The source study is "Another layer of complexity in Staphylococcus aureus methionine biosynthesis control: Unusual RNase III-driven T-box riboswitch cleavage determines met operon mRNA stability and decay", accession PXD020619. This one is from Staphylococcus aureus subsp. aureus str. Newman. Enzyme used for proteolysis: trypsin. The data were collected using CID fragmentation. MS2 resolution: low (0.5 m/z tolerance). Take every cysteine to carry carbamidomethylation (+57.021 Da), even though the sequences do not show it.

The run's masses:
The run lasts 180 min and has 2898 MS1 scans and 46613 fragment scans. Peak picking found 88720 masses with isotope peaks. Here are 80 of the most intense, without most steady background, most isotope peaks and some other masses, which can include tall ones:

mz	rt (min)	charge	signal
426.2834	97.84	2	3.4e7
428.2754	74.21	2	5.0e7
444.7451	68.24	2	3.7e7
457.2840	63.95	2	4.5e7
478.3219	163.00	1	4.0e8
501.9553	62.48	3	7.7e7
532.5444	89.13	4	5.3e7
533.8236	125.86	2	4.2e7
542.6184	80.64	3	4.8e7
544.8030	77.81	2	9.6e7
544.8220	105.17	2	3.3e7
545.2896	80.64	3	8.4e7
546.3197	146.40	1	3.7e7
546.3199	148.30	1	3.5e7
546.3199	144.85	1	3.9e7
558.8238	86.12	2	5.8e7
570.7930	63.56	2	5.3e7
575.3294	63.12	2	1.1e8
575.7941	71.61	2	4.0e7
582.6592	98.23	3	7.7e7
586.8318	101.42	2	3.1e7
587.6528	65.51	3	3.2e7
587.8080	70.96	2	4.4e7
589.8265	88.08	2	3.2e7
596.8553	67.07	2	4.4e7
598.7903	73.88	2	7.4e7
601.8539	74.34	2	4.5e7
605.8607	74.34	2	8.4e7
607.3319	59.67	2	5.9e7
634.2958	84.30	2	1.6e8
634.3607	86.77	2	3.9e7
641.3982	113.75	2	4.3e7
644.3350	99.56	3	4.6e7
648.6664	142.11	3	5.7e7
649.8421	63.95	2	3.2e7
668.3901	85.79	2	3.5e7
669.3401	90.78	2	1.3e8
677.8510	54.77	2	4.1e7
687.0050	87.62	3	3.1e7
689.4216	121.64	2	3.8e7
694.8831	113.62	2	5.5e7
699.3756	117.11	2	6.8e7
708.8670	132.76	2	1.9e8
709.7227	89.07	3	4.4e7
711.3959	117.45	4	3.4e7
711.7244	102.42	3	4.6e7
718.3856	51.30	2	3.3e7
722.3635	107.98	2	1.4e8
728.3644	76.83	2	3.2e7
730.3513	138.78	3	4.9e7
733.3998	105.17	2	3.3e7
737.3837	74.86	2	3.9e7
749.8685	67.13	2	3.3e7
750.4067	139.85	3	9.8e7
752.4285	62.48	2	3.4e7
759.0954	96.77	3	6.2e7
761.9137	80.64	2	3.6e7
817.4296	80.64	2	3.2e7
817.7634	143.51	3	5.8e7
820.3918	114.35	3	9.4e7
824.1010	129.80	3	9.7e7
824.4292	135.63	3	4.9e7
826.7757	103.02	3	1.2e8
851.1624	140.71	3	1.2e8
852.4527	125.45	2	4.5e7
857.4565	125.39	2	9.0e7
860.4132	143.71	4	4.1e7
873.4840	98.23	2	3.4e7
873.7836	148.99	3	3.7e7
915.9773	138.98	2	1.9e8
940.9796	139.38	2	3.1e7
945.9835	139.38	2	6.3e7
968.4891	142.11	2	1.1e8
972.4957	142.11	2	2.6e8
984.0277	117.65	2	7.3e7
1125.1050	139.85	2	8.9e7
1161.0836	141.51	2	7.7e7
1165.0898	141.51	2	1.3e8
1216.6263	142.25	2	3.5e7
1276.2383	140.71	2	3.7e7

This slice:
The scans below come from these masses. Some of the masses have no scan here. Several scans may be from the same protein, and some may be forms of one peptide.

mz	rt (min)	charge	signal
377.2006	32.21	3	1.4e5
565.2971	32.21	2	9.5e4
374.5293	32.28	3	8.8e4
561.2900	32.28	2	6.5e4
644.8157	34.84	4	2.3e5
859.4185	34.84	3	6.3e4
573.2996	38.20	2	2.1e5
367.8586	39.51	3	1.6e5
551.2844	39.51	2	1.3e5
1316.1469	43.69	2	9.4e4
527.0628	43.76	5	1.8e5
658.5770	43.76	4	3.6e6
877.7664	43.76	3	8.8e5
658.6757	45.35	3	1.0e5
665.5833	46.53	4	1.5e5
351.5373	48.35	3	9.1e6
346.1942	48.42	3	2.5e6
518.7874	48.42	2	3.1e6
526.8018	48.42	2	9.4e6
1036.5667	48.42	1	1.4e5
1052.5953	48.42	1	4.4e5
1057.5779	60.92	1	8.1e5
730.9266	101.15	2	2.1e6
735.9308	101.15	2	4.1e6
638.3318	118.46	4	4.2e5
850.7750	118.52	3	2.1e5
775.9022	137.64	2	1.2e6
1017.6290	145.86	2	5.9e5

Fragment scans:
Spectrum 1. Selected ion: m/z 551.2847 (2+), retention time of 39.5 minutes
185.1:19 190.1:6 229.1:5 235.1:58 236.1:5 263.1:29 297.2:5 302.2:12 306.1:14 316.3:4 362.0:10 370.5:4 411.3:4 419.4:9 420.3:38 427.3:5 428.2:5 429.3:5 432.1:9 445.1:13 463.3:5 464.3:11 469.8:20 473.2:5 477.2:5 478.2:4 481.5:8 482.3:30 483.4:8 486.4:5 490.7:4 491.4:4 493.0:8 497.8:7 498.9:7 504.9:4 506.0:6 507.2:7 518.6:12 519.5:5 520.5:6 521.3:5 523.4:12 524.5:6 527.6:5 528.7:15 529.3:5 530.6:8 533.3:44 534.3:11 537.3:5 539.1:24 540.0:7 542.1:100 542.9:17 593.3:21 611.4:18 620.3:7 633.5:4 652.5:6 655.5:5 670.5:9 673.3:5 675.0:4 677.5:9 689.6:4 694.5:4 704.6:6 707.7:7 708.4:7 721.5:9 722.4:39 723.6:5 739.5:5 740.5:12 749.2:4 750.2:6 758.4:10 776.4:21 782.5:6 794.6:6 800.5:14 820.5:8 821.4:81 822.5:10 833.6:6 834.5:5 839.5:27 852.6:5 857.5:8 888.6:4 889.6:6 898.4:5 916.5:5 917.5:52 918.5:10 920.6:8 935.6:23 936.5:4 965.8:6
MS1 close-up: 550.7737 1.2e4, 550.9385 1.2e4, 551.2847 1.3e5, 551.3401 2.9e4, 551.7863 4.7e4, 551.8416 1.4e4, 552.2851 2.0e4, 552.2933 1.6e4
Peak labels: y1 (185.1); y3 (482.3); y4 (611.4); y5 (740.5); y6 (839.5); y6^2+ (420.3); y7^2+ (469.8); b2 (263.1); b5 (620.3); b7 (917.5); y3-H2O (464.3); y4-H2O (593.3); y7-H2O (920.6); b4-H2O (473.2); a2 (235.1); b3 or y5-H2O^2+ (362.0); precursor-H2O^2+ (542.1); y3 isotope (483.4); b7 isotope (918.5)
Suggested sequence: YVVEEMR(+10.01)R(+10.01), near certain
From: Phosphoglucosamine mutase (glmM, A6QJ02)

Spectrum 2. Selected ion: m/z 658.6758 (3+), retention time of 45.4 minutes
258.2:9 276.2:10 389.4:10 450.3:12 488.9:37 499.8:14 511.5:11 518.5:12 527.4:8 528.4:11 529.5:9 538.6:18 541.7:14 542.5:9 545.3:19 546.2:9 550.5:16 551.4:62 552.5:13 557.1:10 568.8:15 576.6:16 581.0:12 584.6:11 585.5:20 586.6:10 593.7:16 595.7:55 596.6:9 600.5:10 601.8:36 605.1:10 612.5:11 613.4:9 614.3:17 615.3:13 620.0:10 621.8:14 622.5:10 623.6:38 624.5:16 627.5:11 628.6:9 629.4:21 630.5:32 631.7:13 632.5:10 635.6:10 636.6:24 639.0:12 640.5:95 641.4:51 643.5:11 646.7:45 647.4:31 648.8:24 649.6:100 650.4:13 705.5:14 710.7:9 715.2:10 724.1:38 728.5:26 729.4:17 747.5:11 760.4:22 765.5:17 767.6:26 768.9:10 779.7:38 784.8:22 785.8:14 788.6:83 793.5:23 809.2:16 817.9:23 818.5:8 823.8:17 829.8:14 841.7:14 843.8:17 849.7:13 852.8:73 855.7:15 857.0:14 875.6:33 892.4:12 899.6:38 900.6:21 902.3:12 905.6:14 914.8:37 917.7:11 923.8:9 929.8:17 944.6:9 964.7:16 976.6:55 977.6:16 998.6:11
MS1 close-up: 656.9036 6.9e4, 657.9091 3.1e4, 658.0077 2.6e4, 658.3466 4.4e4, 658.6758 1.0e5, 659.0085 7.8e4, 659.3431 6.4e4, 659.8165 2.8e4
Peak labels: y2 (276.2); y3 (389.4); y4 (518.5); y6 (760.4); y7 (875.6); y8 (976.6); y8^2+ (488.9); y9^2+ (538.6); y10^2+ (595.7); y13^2+ (724.1); y14^2+ (788.6); y15^2+ (852.8); y16^2+ (902.3); y16^3+ (601.8); b5 (528.4); b7 (728.5); b9 (899.6); b9^2+ (450.3); b10 (998.6); b11^2+ (550.5); b15^2+ (793.5); b17^2+ (914.8); y2-H2O (258.2); b6-NH3 (612.5); b9 isotope (900.6); y8 isotope (977.6)
Suggested sequence: GNVKETVGNVTDNKELEK, near certain
From: a variant or close relative of UPF0337 protein SAV0840 (SAV0840, Q99VG5)

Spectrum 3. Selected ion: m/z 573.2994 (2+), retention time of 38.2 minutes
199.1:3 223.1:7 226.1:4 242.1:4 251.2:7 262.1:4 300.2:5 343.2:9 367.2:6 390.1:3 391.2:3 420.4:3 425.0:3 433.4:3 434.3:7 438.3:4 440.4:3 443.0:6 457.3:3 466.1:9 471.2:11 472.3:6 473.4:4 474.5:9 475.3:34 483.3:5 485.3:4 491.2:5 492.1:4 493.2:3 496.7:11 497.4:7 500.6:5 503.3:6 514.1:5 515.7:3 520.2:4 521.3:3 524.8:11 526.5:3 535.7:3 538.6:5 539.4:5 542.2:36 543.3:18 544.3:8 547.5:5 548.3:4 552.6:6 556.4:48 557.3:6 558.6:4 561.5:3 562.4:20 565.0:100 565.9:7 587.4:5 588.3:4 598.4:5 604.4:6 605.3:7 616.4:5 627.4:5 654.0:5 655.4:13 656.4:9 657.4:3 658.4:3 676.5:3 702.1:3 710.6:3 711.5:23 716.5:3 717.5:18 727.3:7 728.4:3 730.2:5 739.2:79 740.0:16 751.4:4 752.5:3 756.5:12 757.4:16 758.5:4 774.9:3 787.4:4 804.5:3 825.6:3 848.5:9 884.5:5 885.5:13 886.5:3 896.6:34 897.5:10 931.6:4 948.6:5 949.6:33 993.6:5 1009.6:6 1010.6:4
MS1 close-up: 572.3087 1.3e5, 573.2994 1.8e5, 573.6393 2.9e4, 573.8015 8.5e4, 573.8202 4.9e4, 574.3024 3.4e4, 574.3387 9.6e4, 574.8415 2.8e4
Peak labels: y2 (242.1); y3 (343.2); y4 (471.2); y5 (542.2); y6 (655.4); y7 (756.5); y8 (884.5); b2 (262.1); b3 (390.1); b4 (491.2); b5 (604.4); b6-NH3 (658.4)
Suggested sequence: FNQTLAQTGR(+10.01), near certain
From: DNA polymerase I (polA, A0A0H3K8Y7)

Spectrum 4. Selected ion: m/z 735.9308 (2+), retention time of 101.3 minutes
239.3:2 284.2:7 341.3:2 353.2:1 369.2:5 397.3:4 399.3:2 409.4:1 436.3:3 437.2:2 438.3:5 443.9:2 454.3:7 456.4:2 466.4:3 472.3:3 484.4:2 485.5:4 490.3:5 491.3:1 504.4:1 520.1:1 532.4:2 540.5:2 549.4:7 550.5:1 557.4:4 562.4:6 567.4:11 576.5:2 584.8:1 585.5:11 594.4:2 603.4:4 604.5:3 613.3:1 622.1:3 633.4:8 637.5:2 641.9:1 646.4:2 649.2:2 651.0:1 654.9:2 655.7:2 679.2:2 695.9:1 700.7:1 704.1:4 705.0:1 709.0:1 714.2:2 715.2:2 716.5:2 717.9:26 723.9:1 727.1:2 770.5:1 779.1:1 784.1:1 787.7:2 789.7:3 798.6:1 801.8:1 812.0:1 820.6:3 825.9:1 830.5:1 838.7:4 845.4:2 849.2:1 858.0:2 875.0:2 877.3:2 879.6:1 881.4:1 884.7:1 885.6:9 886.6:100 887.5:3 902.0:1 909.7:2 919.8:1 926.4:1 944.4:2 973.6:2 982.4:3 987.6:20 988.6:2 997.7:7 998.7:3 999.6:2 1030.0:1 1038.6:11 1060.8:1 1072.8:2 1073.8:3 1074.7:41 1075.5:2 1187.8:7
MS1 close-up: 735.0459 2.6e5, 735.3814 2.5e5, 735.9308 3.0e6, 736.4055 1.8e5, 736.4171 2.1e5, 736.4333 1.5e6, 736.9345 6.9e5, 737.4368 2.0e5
Peak labels: y3 (399.3); y4 (562.4); y5 (633.4); y7 (789.7); y8 (886.6); y9 (987.6); y10 (1074.7); y11 (1187.8); b3 (284.2); b4 (397.3); b6 (585.5); b9 (838.7); b5-H2O (466.4); b6-H2O (567.4); b9-H2O (820.6); a6 (557.4); precursor-H2O^2+ (727.1); y8 isotope (887.5); y9 isotope (988.6)
Suggested sequence: LGIISTPGVAYLTR(+10.01), near certain
From: Phosphoglucosamine mutase (glmM, A6QJ02)

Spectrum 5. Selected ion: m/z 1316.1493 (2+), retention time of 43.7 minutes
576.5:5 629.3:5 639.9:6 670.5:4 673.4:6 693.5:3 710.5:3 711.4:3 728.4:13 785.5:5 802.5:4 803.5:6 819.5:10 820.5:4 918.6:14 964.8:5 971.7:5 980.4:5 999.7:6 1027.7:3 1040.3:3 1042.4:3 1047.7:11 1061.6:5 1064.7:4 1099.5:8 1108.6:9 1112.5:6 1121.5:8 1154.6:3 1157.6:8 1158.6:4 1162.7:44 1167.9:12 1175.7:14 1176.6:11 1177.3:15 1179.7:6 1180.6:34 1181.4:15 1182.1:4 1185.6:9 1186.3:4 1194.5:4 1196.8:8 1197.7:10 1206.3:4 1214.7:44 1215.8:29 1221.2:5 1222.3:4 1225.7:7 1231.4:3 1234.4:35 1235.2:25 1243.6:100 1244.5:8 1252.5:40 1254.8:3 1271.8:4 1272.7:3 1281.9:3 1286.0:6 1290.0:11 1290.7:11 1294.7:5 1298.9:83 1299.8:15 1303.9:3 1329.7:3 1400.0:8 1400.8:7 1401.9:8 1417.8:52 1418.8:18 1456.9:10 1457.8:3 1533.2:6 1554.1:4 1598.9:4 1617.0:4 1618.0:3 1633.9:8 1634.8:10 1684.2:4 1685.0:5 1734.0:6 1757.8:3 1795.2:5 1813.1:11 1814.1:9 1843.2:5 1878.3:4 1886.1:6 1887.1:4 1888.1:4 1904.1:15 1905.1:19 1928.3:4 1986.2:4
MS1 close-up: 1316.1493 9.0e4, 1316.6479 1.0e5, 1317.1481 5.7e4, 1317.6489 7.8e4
Peak labels: y5 (576.5); y7 (819.5); y9 (1061.6); y10 (1175.7); y11 (1303.9); y12 (1417.8); y14 (1633.9); y17 (1904.1); b6 (629.3); b7 (728.4); b8 (785.5); b12 (1214.7); b14 (1456.9); b17 (1813.1); b23^2+ (1243.6); y7-NH3 (802.5); y10-H2O (1157.6); y12-NH3 (1400.8); y14-NH3 (1617.0); y17-H2O (1886.1); b7-H2O (710.5); b7-NH3 (711.4); b12-H2O (1196.8); b12-NH3 (1197.7); b23-H2O^2+ (1234.4); y7 isotope (820.5); y10 isotope (1176.6); b12 isotope (1215.8); y12-NH3 isotope (1401.9); y12 isotope (1418.8); b14 isotope (1457.8); y14-NH3 isotope (1618.0); y14 isotope (1634.8); b17 isotope (1814.1); y17 isotope (1905.1)
Suggested sequence: GNVKETVGNVTDNKNLENEGKEDK, near certain
From: UPF0337 protein SAV0840 (SAV0840, Q99VG5)

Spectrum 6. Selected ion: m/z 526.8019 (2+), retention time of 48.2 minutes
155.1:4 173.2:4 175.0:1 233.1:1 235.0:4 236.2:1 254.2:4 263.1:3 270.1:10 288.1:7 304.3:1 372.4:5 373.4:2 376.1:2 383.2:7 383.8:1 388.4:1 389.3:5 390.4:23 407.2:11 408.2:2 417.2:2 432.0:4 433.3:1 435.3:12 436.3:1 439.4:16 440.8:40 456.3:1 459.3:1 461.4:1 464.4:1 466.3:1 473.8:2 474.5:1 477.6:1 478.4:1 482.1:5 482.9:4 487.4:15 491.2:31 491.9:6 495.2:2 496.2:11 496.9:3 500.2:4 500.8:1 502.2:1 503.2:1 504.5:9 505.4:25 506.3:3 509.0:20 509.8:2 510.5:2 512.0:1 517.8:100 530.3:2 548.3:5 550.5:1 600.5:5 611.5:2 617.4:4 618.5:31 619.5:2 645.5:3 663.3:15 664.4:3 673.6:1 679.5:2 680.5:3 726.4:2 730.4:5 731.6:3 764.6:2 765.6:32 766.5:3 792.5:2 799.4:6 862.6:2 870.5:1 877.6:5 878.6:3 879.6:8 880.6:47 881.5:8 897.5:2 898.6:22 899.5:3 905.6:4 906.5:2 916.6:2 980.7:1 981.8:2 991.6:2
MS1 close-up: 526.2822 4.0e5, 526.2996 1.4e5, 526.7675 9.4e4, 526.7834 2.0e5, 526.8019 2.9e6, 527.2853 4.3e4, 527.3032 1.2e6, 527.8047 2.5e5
Peak labels: y2 (254.2); y3 (390.4); y4 (505.4); y5 (618.5); y6 (765.6); y7 (880.6); y7^2+ (440.8); y8 (981.8); y8^2+ (491.2); b2 (173.2); b4 (435.3); b5 (548.3); b6 (663.3); b7 (799.4); b8 (898.6); y3-H2O (372.4); y4-H2O (487.4); y5-H2O (600.5); y7-H2O (862.6); b3-H2O (270.1); a4 (407.2); precursor-H2O^2+ (517.8); b4 isotope (436.3); y4 isotope (506.3); y5 isotope (619.5); b6 isotope (664.4); y6 isotope (766.5); b8 isotope (899.5)
Suggested sequence: ATDFIDK(+8.01)VK(+8.01), near certain
From: UPF0337 protein SAV0840 (SAV0840, Q99VG5)

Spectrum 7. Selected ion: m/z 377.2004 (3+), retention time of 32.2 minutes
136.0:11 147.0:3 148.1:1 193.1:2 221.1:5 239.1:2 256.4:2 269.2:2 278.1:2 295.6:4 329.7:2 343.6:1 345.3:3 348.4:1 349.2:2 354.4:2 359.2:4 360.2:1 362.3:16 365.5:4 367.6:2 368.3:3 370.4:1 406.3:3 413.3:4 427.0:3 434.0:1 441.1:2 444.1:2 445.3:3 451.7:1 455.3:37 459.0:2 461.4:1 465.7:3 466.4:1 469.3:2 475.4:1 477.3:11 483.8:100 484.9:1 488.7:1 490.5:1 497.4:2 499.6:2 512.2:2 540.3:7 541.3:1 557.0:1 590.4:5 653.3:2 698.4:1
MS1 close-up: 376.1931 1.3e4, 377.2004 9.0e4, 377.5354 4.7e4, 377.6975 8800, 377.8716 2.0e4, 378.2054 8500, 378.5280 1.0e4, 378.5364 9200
Peak labels: y3 (406.3); y4 (477.3); y5 (590.4); y6^2+ (345.3); y7^2+ (427.0); y8^2+ (455.3); y9^2+ (483.8); b2 (221.1); b3 (278.1); b4 (441.1); b5 (540.3); a4 (413.3); imm Y (136.0); b5 isotope (541.3)
Suggested sequence: YGGYVLAHNK(+8.01), near certain
From: Phosphoglucosamine mutase (glmM, A6QJ02)

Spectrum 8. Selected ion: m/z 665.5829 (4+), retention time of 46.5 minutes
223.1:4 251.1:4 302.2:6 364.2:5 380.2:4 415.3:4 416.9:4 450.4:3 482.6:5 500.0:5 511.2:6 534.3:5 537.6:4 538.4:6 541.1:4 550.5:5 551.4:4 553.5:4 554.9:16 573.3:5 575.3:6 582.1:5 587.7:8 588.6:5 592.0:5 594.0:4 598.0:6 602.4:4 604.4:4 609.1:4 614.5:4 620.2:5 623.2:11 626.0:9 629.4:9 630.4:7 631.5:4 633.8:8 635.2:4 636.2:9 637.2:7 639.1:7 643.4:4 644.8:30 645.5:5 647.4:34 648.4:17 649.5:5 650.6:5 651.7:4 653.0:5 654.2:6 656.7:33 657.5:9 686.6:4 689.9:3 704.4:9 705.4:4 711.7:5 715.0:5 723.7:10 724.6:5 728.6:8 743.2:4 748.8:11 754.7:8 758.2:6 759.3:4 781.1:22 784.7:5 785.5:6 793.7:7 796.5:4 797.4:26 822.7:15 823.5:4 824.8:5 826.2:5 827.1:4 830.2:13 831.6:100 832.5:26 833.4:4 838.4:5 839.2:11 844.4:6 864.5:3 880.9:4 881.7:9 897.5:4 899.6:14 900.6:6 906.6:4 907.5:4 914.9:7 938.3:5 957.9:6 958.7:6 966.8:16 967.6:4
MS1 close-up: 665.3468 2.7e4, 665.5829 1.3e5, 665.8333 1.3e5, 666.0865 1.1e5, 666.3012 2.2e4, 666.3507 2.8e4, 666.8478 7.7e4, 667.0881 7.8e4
Compared with scan 2, the neutral mass is about 685.30 Da heavier. Shared peaks include that scan's b7 and b9. Moved by the same mass, divided by the ion's charge: scan 2's y8^2+ to 831.6 (y14^2+ here), y16^3+ to 830.2 (y22^3+ here).
Peak labels: y5 (575.3); y6 (704.4); y12^2+ (723.7); y13^2+ (781.1); y14^2+ (831.6); y14^3+ (554.9); y15^3+ (587.7); y16^3+ (626.0); y17^2+ (966.8); y17^3+ (644.8); y20^3+ (754.7); y21^3+ (797.4); y22^3+ (830.2); b6 (629.4); b7 (728.6); b8 (785.5); b9 (899.6); y14-H2O^2+ (822.7); y6 isotope (705.4); b9 isotope (900.6)
Suggested sequence: GNVKETVGNVTDNKELEKEGQQDK, near certain
From: a variant or close relative of UPF0337 protein SAV0840 (SAV0840, Q99VG5)

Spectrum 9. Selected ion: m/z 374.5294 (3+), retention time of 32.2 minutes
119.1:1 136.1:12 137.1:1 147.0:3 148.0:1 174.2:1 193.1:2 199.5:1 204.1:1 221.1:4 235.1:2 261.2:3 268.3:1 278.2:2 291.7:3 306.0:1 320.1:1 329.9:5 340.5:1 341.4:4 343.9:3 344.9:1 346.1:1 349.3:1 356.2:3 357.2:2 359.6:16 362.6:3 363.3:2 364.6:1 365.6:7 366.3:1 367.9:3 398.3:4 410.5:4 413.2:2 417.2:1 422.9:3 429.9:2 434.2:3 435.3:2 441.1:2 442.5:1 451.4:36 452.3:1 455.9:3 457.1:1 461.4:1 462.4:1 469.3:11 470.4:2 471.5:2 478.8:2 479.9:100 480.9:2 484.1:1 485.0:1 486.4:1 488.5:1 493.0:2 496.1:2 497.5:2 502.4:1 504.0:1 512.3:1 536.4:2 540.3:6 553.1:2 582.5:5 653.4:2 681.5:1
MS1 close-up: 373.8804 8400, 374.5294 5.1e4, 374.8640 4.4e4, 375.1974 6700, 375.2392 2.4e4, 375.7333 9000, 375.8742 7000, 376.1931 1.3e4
Relative to scan 7, this peptide measures about 8.01 Da lighter. The peaks in common include that scan's b2 and b5. Moved by the same mass, divided by the ion's charge: that scan's y3 to 398.3, y4 to 469.3, y5 to 582.5, y6^2+ to 341.4, y8^2+ to 451.4.
Peak labels: y2 (261.2); y3 (398.3); y4 (469.3); y5 (582.5); y5^2+ (291.7); y6^2+ (341.4); y8^2+ (451.4); y9^2+ (479.9); b2 (221.1); b5 (540.3); b6 (653.4); imm Y (136.1); y4 isotope (470.4)
Suggested sequence: YGGYVLAHNK, near certain
From: Phosphoglucosamine mutase (glmM, A6QJ02)

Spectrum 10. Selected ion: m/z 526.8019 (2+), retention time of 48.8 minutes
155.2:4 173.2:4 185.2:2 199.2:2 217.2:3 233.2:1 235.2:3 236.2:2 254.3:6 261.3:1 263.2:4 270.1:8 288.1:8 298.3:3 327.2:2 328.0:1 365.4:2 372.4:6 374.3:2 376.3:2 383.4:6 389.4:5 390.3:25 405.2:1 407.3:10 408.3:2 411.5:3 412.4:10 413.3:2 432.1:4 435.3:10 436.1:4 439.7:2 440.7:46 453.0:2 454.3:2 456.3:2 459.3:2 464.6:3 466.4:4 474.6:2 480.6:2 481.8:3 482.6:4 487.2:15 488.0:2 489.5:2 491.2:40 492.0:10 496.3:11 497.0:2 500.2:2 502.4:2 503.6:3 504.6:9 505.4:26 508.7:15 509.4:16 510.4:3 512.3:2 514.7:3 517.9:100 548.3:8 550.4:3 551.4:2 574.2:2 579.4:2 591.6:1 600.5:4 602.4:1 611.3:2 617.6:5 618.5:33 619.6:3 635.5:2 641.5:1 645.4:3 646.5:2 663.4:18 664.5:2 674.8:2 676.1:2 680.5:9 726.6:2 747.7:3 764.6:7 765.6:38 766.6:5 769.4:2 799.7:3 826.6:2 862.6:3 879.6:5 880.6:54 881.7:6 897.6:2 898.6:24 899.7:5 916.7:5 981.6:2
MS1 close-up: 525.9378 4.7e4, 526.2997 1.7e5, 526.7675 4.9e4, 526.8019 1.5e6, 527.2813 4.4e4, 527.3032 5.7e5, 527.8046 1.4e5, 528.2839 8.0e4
The same precursor as scan 6. The peaks in common include scan 6's y2, y3, y4, y5, y6, y7, y7^2+ and y8^2+.
Peak labels: y2 (254.3); y3 (390.3); y4 (505.4); y5 (618.5); y6 (765.6); y7 (880.6); y7^2+ (440.7); y8^2+ (491.2); b2 (173.2); b3 (288.1); b4 (435.3); b5 (548.3); b6 (663.4); b8 (898.6); y3-H2O (372.4); y5-H2O (600.5); y7-H2O (862.6); b3-H2O (270.1); b6-H2O (645.4); a4 (407.3); precursor-H2O^2+ (517.9); b4 isotope (436.1); y5 isotope (619.6); b6 isotope (664.5); y6 isotope (766.6); b8 isotope (899.7)
Suggested sequence: ATDFIDK(+8.01)VK(+8.01), near certain
From: UPF0337 protein SAV0840 (SAV0840, Q99VG5)

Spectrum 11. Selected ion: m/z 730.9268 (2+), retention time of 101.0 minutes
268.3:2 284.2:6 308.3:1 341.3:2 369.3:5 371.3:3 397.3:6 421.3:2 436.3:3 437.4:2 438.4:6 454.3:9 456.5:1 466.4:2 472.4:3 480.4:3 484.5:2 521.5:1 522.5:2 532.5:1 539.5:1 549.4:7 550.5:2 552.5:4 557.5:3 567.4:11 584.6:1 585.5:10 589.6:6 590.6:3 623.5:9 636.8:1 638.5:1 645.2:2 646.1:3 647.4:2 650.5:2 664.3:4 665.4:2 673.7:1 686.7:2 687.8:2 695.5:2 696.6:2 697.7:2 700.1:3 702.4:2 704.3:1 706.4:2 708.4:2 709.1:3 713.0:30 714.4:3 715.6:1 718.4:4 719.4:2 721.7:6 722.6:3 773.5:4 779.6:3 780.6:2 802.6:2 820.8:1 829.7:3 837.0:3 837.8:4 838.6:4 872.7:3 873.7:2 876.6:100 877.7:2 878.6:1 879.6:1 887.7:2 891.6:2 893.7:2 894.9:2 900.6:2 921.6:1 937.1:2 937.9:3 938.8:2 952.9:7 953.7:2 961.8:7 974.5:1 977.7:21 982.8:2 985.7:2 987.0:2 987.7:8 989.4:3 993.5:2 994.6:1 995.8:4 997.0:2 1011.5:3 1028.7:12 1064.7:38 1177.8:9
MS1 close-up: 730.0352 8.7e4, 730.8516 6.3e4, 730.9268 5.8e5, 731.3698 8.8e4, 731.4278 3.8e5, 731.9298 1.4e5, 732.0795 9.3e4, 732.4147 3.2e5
Relative to scan 4, the neutral mass is about 10.01 Da lighter. The peaks in common include that scan's b6 and b9. Shifted by that mass: scan 4's y4 to 552.5, y5 to 623.5, y7 to 779.6, y8 to 876.6, y9 to 977.7.
Peak labels: y4 (552.5); y5 (623.5); y7 (779.6); y8 (876.6); y9 (977.7); y10 (1064.7); y11 (1177.8); y12^2+ (646.1); b5 (484.5); b6 (585.5); b9 (838.6); y3-H2O (371.3); b6-H2O (567.4); a4 (369.3); a6 (557.5); y7 isotope (780.6); y8 isotope (877.7)
Suggested sequence: LGIISTPGVAYLTR, near certain
From: Phosphoglucosamine mutase (glmM, A6QJ02)

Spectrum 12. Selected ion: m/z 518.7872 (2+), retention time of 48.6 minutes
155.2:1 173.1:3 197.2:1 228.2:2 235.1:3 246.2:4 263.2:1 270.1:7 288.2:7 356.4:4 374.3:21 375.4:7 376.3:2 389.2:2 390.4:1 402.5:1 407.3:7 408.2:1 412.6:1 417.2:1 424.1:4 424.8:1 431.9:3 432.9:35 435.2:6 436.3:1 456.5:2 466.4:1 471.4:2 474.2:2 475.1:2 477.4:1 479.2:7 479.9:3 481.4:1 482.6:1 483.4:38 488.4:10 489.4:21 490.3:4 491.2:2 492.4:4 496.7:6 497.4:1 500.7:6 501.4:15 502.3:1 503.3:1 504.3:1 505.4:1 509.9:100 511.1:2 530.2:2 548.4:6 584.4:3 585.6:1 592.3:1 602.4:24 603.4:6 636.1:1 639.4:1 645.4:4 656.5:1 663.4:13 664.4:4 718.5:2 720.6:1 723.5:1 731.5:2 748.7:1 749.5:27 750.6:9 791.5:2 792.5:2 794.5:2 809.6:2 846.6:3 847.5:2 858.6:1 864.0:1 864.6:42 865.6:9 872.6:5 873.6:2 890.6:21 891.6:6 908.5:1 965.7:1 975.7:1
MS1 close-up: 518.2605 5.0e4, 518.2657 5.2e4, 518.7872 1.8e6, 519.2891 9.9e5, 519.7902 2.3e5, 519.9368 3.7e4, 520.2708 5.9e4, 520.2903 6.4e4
Relative to scan 6, the neutral mass is about 16.03 Da lighter. Recurring here: scan 6's b2, b4, b5 and b6. Moved by the same mass: scan 6's y3 to 374.3, y4 to 489.4, y5 to 602.4, y6 to 749.5, y7 to 864.6.
Peak labels: y2 (246.2); y3 (374.3); y4 (489.4); y5 (602.4); y6 (749.5); y7 (864.6); y7^2+ (432.9); y8^2+ (483.4); b2 (173.1); b3 (288.2); b4 (435.2); b5 (548.4); b6 (663.4); b7 (791.5); b8 (890.6); y3-H2O (356.4); y4-H2O (471.4); y5-H2O (584.4); y7-H2O (846.6); b3-H2O (270.1); b6-H2O (645.4); b8-H2O (872.6); a4 (407.3); precursor-H2O^2+ (509.9); b4 isotope (436.3); y4 isotope (490.3); y5-H2O isotope (585.6); y5 isotope (603.4); b6 isotope (664.4); y6 isotope (750.6); y7 isotope (865.6); b8-H2O isotope (873.6); b8 isotope (891.6)
Suggested sequence: ATDFIDKVK, near certain
From: UPF0337 protein SAV0840 (SAV0840, Q99VG5)

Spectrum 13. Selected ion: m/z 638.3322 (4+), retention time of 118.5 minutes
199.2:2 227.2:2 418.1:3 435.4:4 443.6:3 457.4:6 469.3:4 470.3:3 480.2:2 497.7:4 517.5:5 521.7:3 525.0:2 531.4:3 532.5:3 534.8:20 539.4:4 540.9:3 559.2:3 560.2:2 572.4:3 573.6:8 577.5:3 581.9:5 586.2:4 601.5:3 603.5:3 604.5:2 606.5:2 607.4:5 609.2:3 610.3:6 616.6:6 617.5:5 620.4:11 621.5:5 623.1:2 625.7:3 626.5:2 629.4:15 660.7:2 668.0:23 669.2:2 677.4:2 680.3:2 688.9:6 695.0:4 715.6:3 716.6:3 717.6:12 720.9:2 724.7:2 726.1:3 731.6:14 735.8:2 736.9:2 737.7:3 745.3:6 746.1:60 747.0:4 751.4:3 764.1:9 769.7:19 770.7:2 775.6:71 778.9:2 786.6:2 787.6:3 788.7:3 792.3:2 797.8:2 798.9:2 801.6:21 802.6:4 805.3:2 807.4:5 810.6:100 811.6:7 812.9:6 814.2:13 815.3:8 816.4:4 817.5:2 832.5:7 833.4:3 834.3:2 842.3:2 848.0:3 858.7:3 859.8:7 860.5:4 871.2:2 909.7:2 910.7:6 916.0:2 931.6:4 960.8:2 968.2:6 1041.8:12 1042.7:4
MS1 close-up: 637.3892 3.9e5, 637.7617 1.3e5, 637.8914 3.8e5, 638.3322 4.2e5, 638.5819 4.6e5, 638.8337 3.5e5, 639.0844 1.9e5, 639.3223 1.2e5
Peak labels: y4 (435.4); y11^2+ (668.0); y12^2+ (717.6); y13^2+ (746.1); y14^2+ (810.6); y18^2+ (1041.8); b5 (616.6); b6 (731.6); b7 (832.5); b8 (931.6); y14-H2O^2+ (801.6); y20-H2O^3+ (769.7); y20^3+ or y7-NH3 (775.6); b7 isotope (833.4)
Suggested sequence: LLNQFDTVEGVYEHLDEISGK(+8.01)K(+8.01), near certain
From: DNA polymerase I (polA, A0A0H3K8Y7)

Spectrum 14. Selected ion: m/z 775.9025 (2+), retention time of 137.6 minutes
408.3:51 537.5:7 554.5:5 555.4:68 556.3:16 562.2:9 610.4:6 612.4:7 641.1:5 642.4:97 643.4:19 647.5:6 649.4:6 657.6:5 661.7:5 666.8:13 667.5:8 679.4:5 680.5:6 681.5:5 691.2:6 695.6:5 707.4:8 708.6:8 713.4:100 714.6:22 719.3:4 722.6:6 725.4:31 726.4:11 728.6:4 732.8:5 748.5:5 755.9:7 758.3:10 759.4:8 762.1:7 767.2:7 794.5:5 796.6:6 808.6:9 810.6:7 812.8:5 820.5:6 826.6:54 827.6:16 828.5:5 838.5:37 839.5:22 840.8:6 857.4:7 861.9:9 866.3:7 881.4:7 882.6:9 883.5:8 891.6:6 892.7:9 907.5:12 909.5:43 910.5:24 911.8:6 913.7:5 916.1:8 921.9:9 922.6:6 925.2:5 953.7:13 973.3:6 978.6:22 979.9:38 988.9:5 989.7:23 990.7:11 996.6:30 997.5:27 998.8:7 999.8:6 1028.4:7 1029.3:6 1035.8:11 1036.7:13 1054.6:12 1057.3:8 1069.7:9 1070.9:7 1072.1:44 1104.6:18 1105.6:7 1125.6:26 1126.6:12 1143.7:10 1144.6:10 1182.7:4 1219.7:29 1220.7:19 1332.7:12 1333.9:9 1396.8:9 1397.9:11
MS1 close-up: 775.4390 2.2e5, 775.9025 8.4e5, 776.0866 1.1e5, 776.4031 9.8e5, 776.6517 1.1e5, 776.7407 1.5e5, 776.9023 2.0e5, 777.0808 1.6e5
Peak labels: y4 (408.3); y5 (555.4); y6 (642.4); y7 (713.4); y8 (826.6); y9 (989.7); y10 (1104.6); y11 (1219.7); y11^2+ (610.4); y12 (1332.7); b5 (562.2); b6 (725.4); b7 (838.5); b8 (909.5); b9 (996.6); b10 (1143.7); b13 (1396.8); y5-H2O (537.5); b6-H2O (707.4); b7-H2O (820.5); b8-H2O (891.6); b9-H2O (978.6); b10-H2O (1125.6); y5 isotope (556.3); y6 isotope (643.4); y7 isotope (714.6); b6 isotope (726.4); y8 isotope (827.6); b7 isotope (839.5); b8 isotope (910.5); y9 isotope (990.7); y10 isotope (1105.6); b10-H2O isotope (1126.6); y11 isotope (1220.7); y12 isotope (1333.9)
Suggested sequence: AFIDDYLASFPGVK(+8.01), near certain
From: DNA polymerase I (polA, A0A0H3K8Y7)

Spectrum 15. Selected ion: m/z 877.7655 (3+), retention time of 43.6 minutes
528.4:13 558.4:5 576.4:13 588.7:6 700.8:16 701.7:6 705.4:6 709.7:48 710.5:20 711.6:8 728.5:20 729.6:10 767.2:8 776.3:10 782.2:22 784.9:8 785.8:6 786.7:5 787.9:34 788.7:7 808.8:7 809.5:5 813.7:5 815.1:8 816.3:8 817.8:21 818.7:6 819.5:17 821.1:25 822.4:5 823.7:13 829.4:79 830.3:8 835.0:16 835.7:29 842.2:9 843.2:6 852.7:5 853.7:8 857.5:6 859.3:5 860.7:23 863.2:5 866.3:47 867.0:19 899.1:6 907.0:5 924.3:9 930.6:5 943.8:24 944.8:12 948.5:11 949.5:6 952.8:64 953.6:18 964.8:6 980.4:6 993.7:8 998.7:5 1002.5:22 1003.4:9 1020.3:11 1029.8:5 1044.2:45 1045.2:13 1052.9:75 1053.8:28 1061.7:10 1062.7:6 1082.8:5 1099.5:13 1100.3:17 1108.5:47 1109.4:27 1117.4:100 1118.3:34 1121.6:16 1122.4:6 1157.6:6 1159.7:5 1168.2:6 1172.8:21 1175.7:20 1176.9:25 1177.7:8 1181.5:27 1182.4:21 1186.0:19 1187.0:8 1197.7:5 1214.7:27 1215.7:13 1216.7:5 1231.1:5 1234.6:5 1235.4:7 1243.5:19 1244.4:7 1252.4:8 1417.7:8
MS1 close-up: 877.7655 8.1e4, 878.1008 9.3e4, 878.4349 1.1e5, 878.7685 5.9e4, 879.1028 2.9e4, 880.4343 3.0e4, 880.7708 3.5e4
Same neutral mass as scan 5, in a different charge state and at about the same time. Shared peaks include that scan's b7, b12, b23^2+, y5, y7, y9, y10 and y12.
Peak labels: y5 (576.4); y6 (705.4); y7 (819.5); y8 (948.5); y9 (1061.7); y10 (1175.7); y12 (1417.7); y12^2+ (709.7); y14^2+ (817.8); y15^2+ (867.0); y16^2+ (924.3); y17^2+ (952.8); y19^2+ (1052.9); y20^2+ (1117.4); y21^2+ (1181.5); y21^3+ (787.9); b5 (528.4); b7 (728.5); b11 (1099.5); b12 (1214.7); b17^2+ (907.0); b22^2+ (1186.0); b23^2+ (1243.5); b23^3+ (829.4); y10-H2O (1157.6); b7 isotope (729.6); y8 isotope (949.5); y9 isotope (1062.7); b12 isotope (1215.7)
Suggested sequence: GNVKETVGNVTDNKNLENEGKEDK, near certain
From: UPF0337 protein SAV0840 (SAV0840, Q99VG5)

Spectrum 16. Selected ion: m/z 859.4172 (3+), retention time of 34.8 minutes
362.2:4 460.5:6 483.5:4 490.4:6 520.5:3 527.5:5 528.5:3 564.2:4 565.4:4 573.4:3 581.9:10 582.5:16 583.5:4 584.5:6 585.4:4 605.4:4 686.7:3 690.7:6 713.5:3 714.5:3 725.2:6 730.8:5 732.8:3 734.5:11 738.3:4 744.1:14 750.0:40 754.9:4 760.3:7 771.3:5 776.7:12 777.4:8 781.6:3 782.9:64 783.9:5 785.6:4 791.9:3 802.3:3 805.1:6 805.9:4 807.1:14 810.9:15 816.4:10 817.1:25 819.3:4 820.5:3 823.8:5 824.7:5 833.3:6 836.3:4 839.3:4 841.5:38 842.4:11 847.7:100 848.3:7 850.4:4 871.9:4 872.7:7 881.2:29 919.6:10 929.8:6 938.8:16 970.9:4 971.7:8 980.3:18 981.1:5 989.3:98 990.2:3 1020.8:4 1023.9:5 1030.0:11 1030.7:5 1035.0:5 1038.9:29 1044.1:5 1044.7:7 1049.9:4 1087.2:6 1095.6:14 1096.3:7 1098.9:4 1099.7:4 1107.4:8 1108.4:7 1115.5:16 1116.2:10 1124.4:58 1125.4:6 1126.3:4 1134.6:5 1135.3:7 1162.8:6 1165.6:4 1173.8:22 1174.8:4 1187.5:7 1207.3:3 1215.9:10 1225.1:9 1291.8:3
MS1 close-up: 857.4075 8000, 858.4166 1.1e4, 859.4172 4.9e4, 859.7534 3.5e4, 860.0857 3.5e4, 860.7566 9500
Peak labels: y4 (362.2); y5 (490.4); y6 (605.4); y7 (734.5); y9 (919.6); y16^2+ (881.2); y17^2+ (938.8); y18^2+ (989.3); y19^2+ (1038.9); y20^2+ (1095.6); y21^2+ (1124.4); y21^3+ (750.0); y22^2+ (1173.8); y22^3+ (782.9); b8 (816.4); b23^2+ (1215.9); y11^2+ or y16-H2O^3+ (581.9); y19-NH3^2+ or y19-H2O^2+ (1030.0); y21-NH3^2+ or y21-H2O^2+ (1115.5)
Suggested sequence: ETVGNVTDNKNLENEGKEDKASGK, near certain
From: UPF0337 protein SAV0840 (SAV0840, Q99VG5)

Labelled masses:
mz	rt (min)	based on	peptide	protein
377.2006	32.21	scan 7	YGGYVLAHNK(+8.01)	glmM
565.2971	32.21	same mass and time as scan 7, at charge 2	YGGYVLAHNK(+8.01)	glmM
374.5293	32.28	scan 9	YGGYVLAHNK	glmM
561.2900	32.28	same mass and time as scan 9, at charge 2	YGGYVLAHNK	glmM
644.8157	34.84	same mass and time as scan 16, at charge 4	ETVGNVTDNKNLENEGKEDKASGK	SAV0840
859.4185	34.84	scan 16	ETVGNVTDNKNLENEGKEDKASGK	SAV0840
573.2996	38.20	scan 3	FNQTLAQTGR(+10.01)	polA
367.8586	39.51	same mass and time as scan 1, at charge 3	YVVEEMR(+10.01)R(+10.01)	glmM
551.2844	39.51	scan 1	YVVEEMR(+10.01)R(+10.01)	glmM
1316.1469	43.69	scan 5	GNVKETVGNVTDNKNLENEGKEDK	SAV0840
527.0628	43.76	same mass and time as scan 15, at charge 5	GNVKETVGNVTDNKNLENEGKEDK	SAV0840
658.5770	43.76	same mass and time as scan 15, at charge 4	GNVKETVGNVTDNKNLENEGKEDK	SAV0840
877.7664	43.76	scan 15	GNVKETVGNVTDNKNLENEGKEDK	SAV0840
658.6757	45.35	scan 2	GNVKETVGNVTDNKELEK	a variant or close relative of SAV0840
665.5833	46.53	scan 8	GNVKETVGNVTDNKELEKEGQQDK	a variant or close relative of SAV0840
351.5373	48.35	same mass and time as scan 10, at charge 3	ATDFIDK(+8.01)VK(+8.01)	SAV0840
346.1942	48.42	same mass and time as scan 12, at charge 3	ATDFIDKVK	SAV0840
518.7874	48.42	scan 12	ATDFIDKVK	SAV0840
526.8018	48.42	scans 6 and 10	ATDFIDK(+8.01)VK(+8.01)	SAV0840
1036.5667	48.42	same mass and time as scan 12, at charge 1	ATDFIDKVK	SAV0840
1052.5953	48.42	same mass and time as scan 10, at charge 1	ATDFIDK(+8.01)VK(+8.01)	SAV0840
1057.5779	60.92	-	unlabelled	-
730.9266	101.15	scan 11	LGIISTPGVAYLTR	glmM
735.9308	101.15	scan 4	LGIISTPGVAYLTR(+10.01)	glmM
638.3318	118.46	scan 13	LLNQFDTVEGVYEHLDEISGK(+8.01)K(+8.01)	polA
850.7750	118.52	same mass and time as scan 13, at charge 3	LLNQFDTVEGVYEHLDEISGK(+8.01)K(+8.01)	polA
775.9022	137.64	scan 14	AFIDDYLASFPGVK(+8.01)	polA
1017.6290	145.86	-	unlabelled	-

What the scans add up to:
- Scans 1, 4, 7, 9 and 11: 3 peptides of Phosphoglucosamine mutase (glmM, A6QJ02). These scans cover residues 29-38, 76-89 and 312-319 of its 451 residues.
- Scans 2, 5, 6, 8, 10, 12, 15 and 16: 5 peptides of UPF0337 protein SAV0840 (SAV0840, Q99VG5) or of its close relatives.
- Scans 3, 13 and 14: 3 peptides of DNA polymerase I (polA, A0A0H3K8Y7). These scans cover residues 204-225, 606-615 and 734-747 of its 876 residues.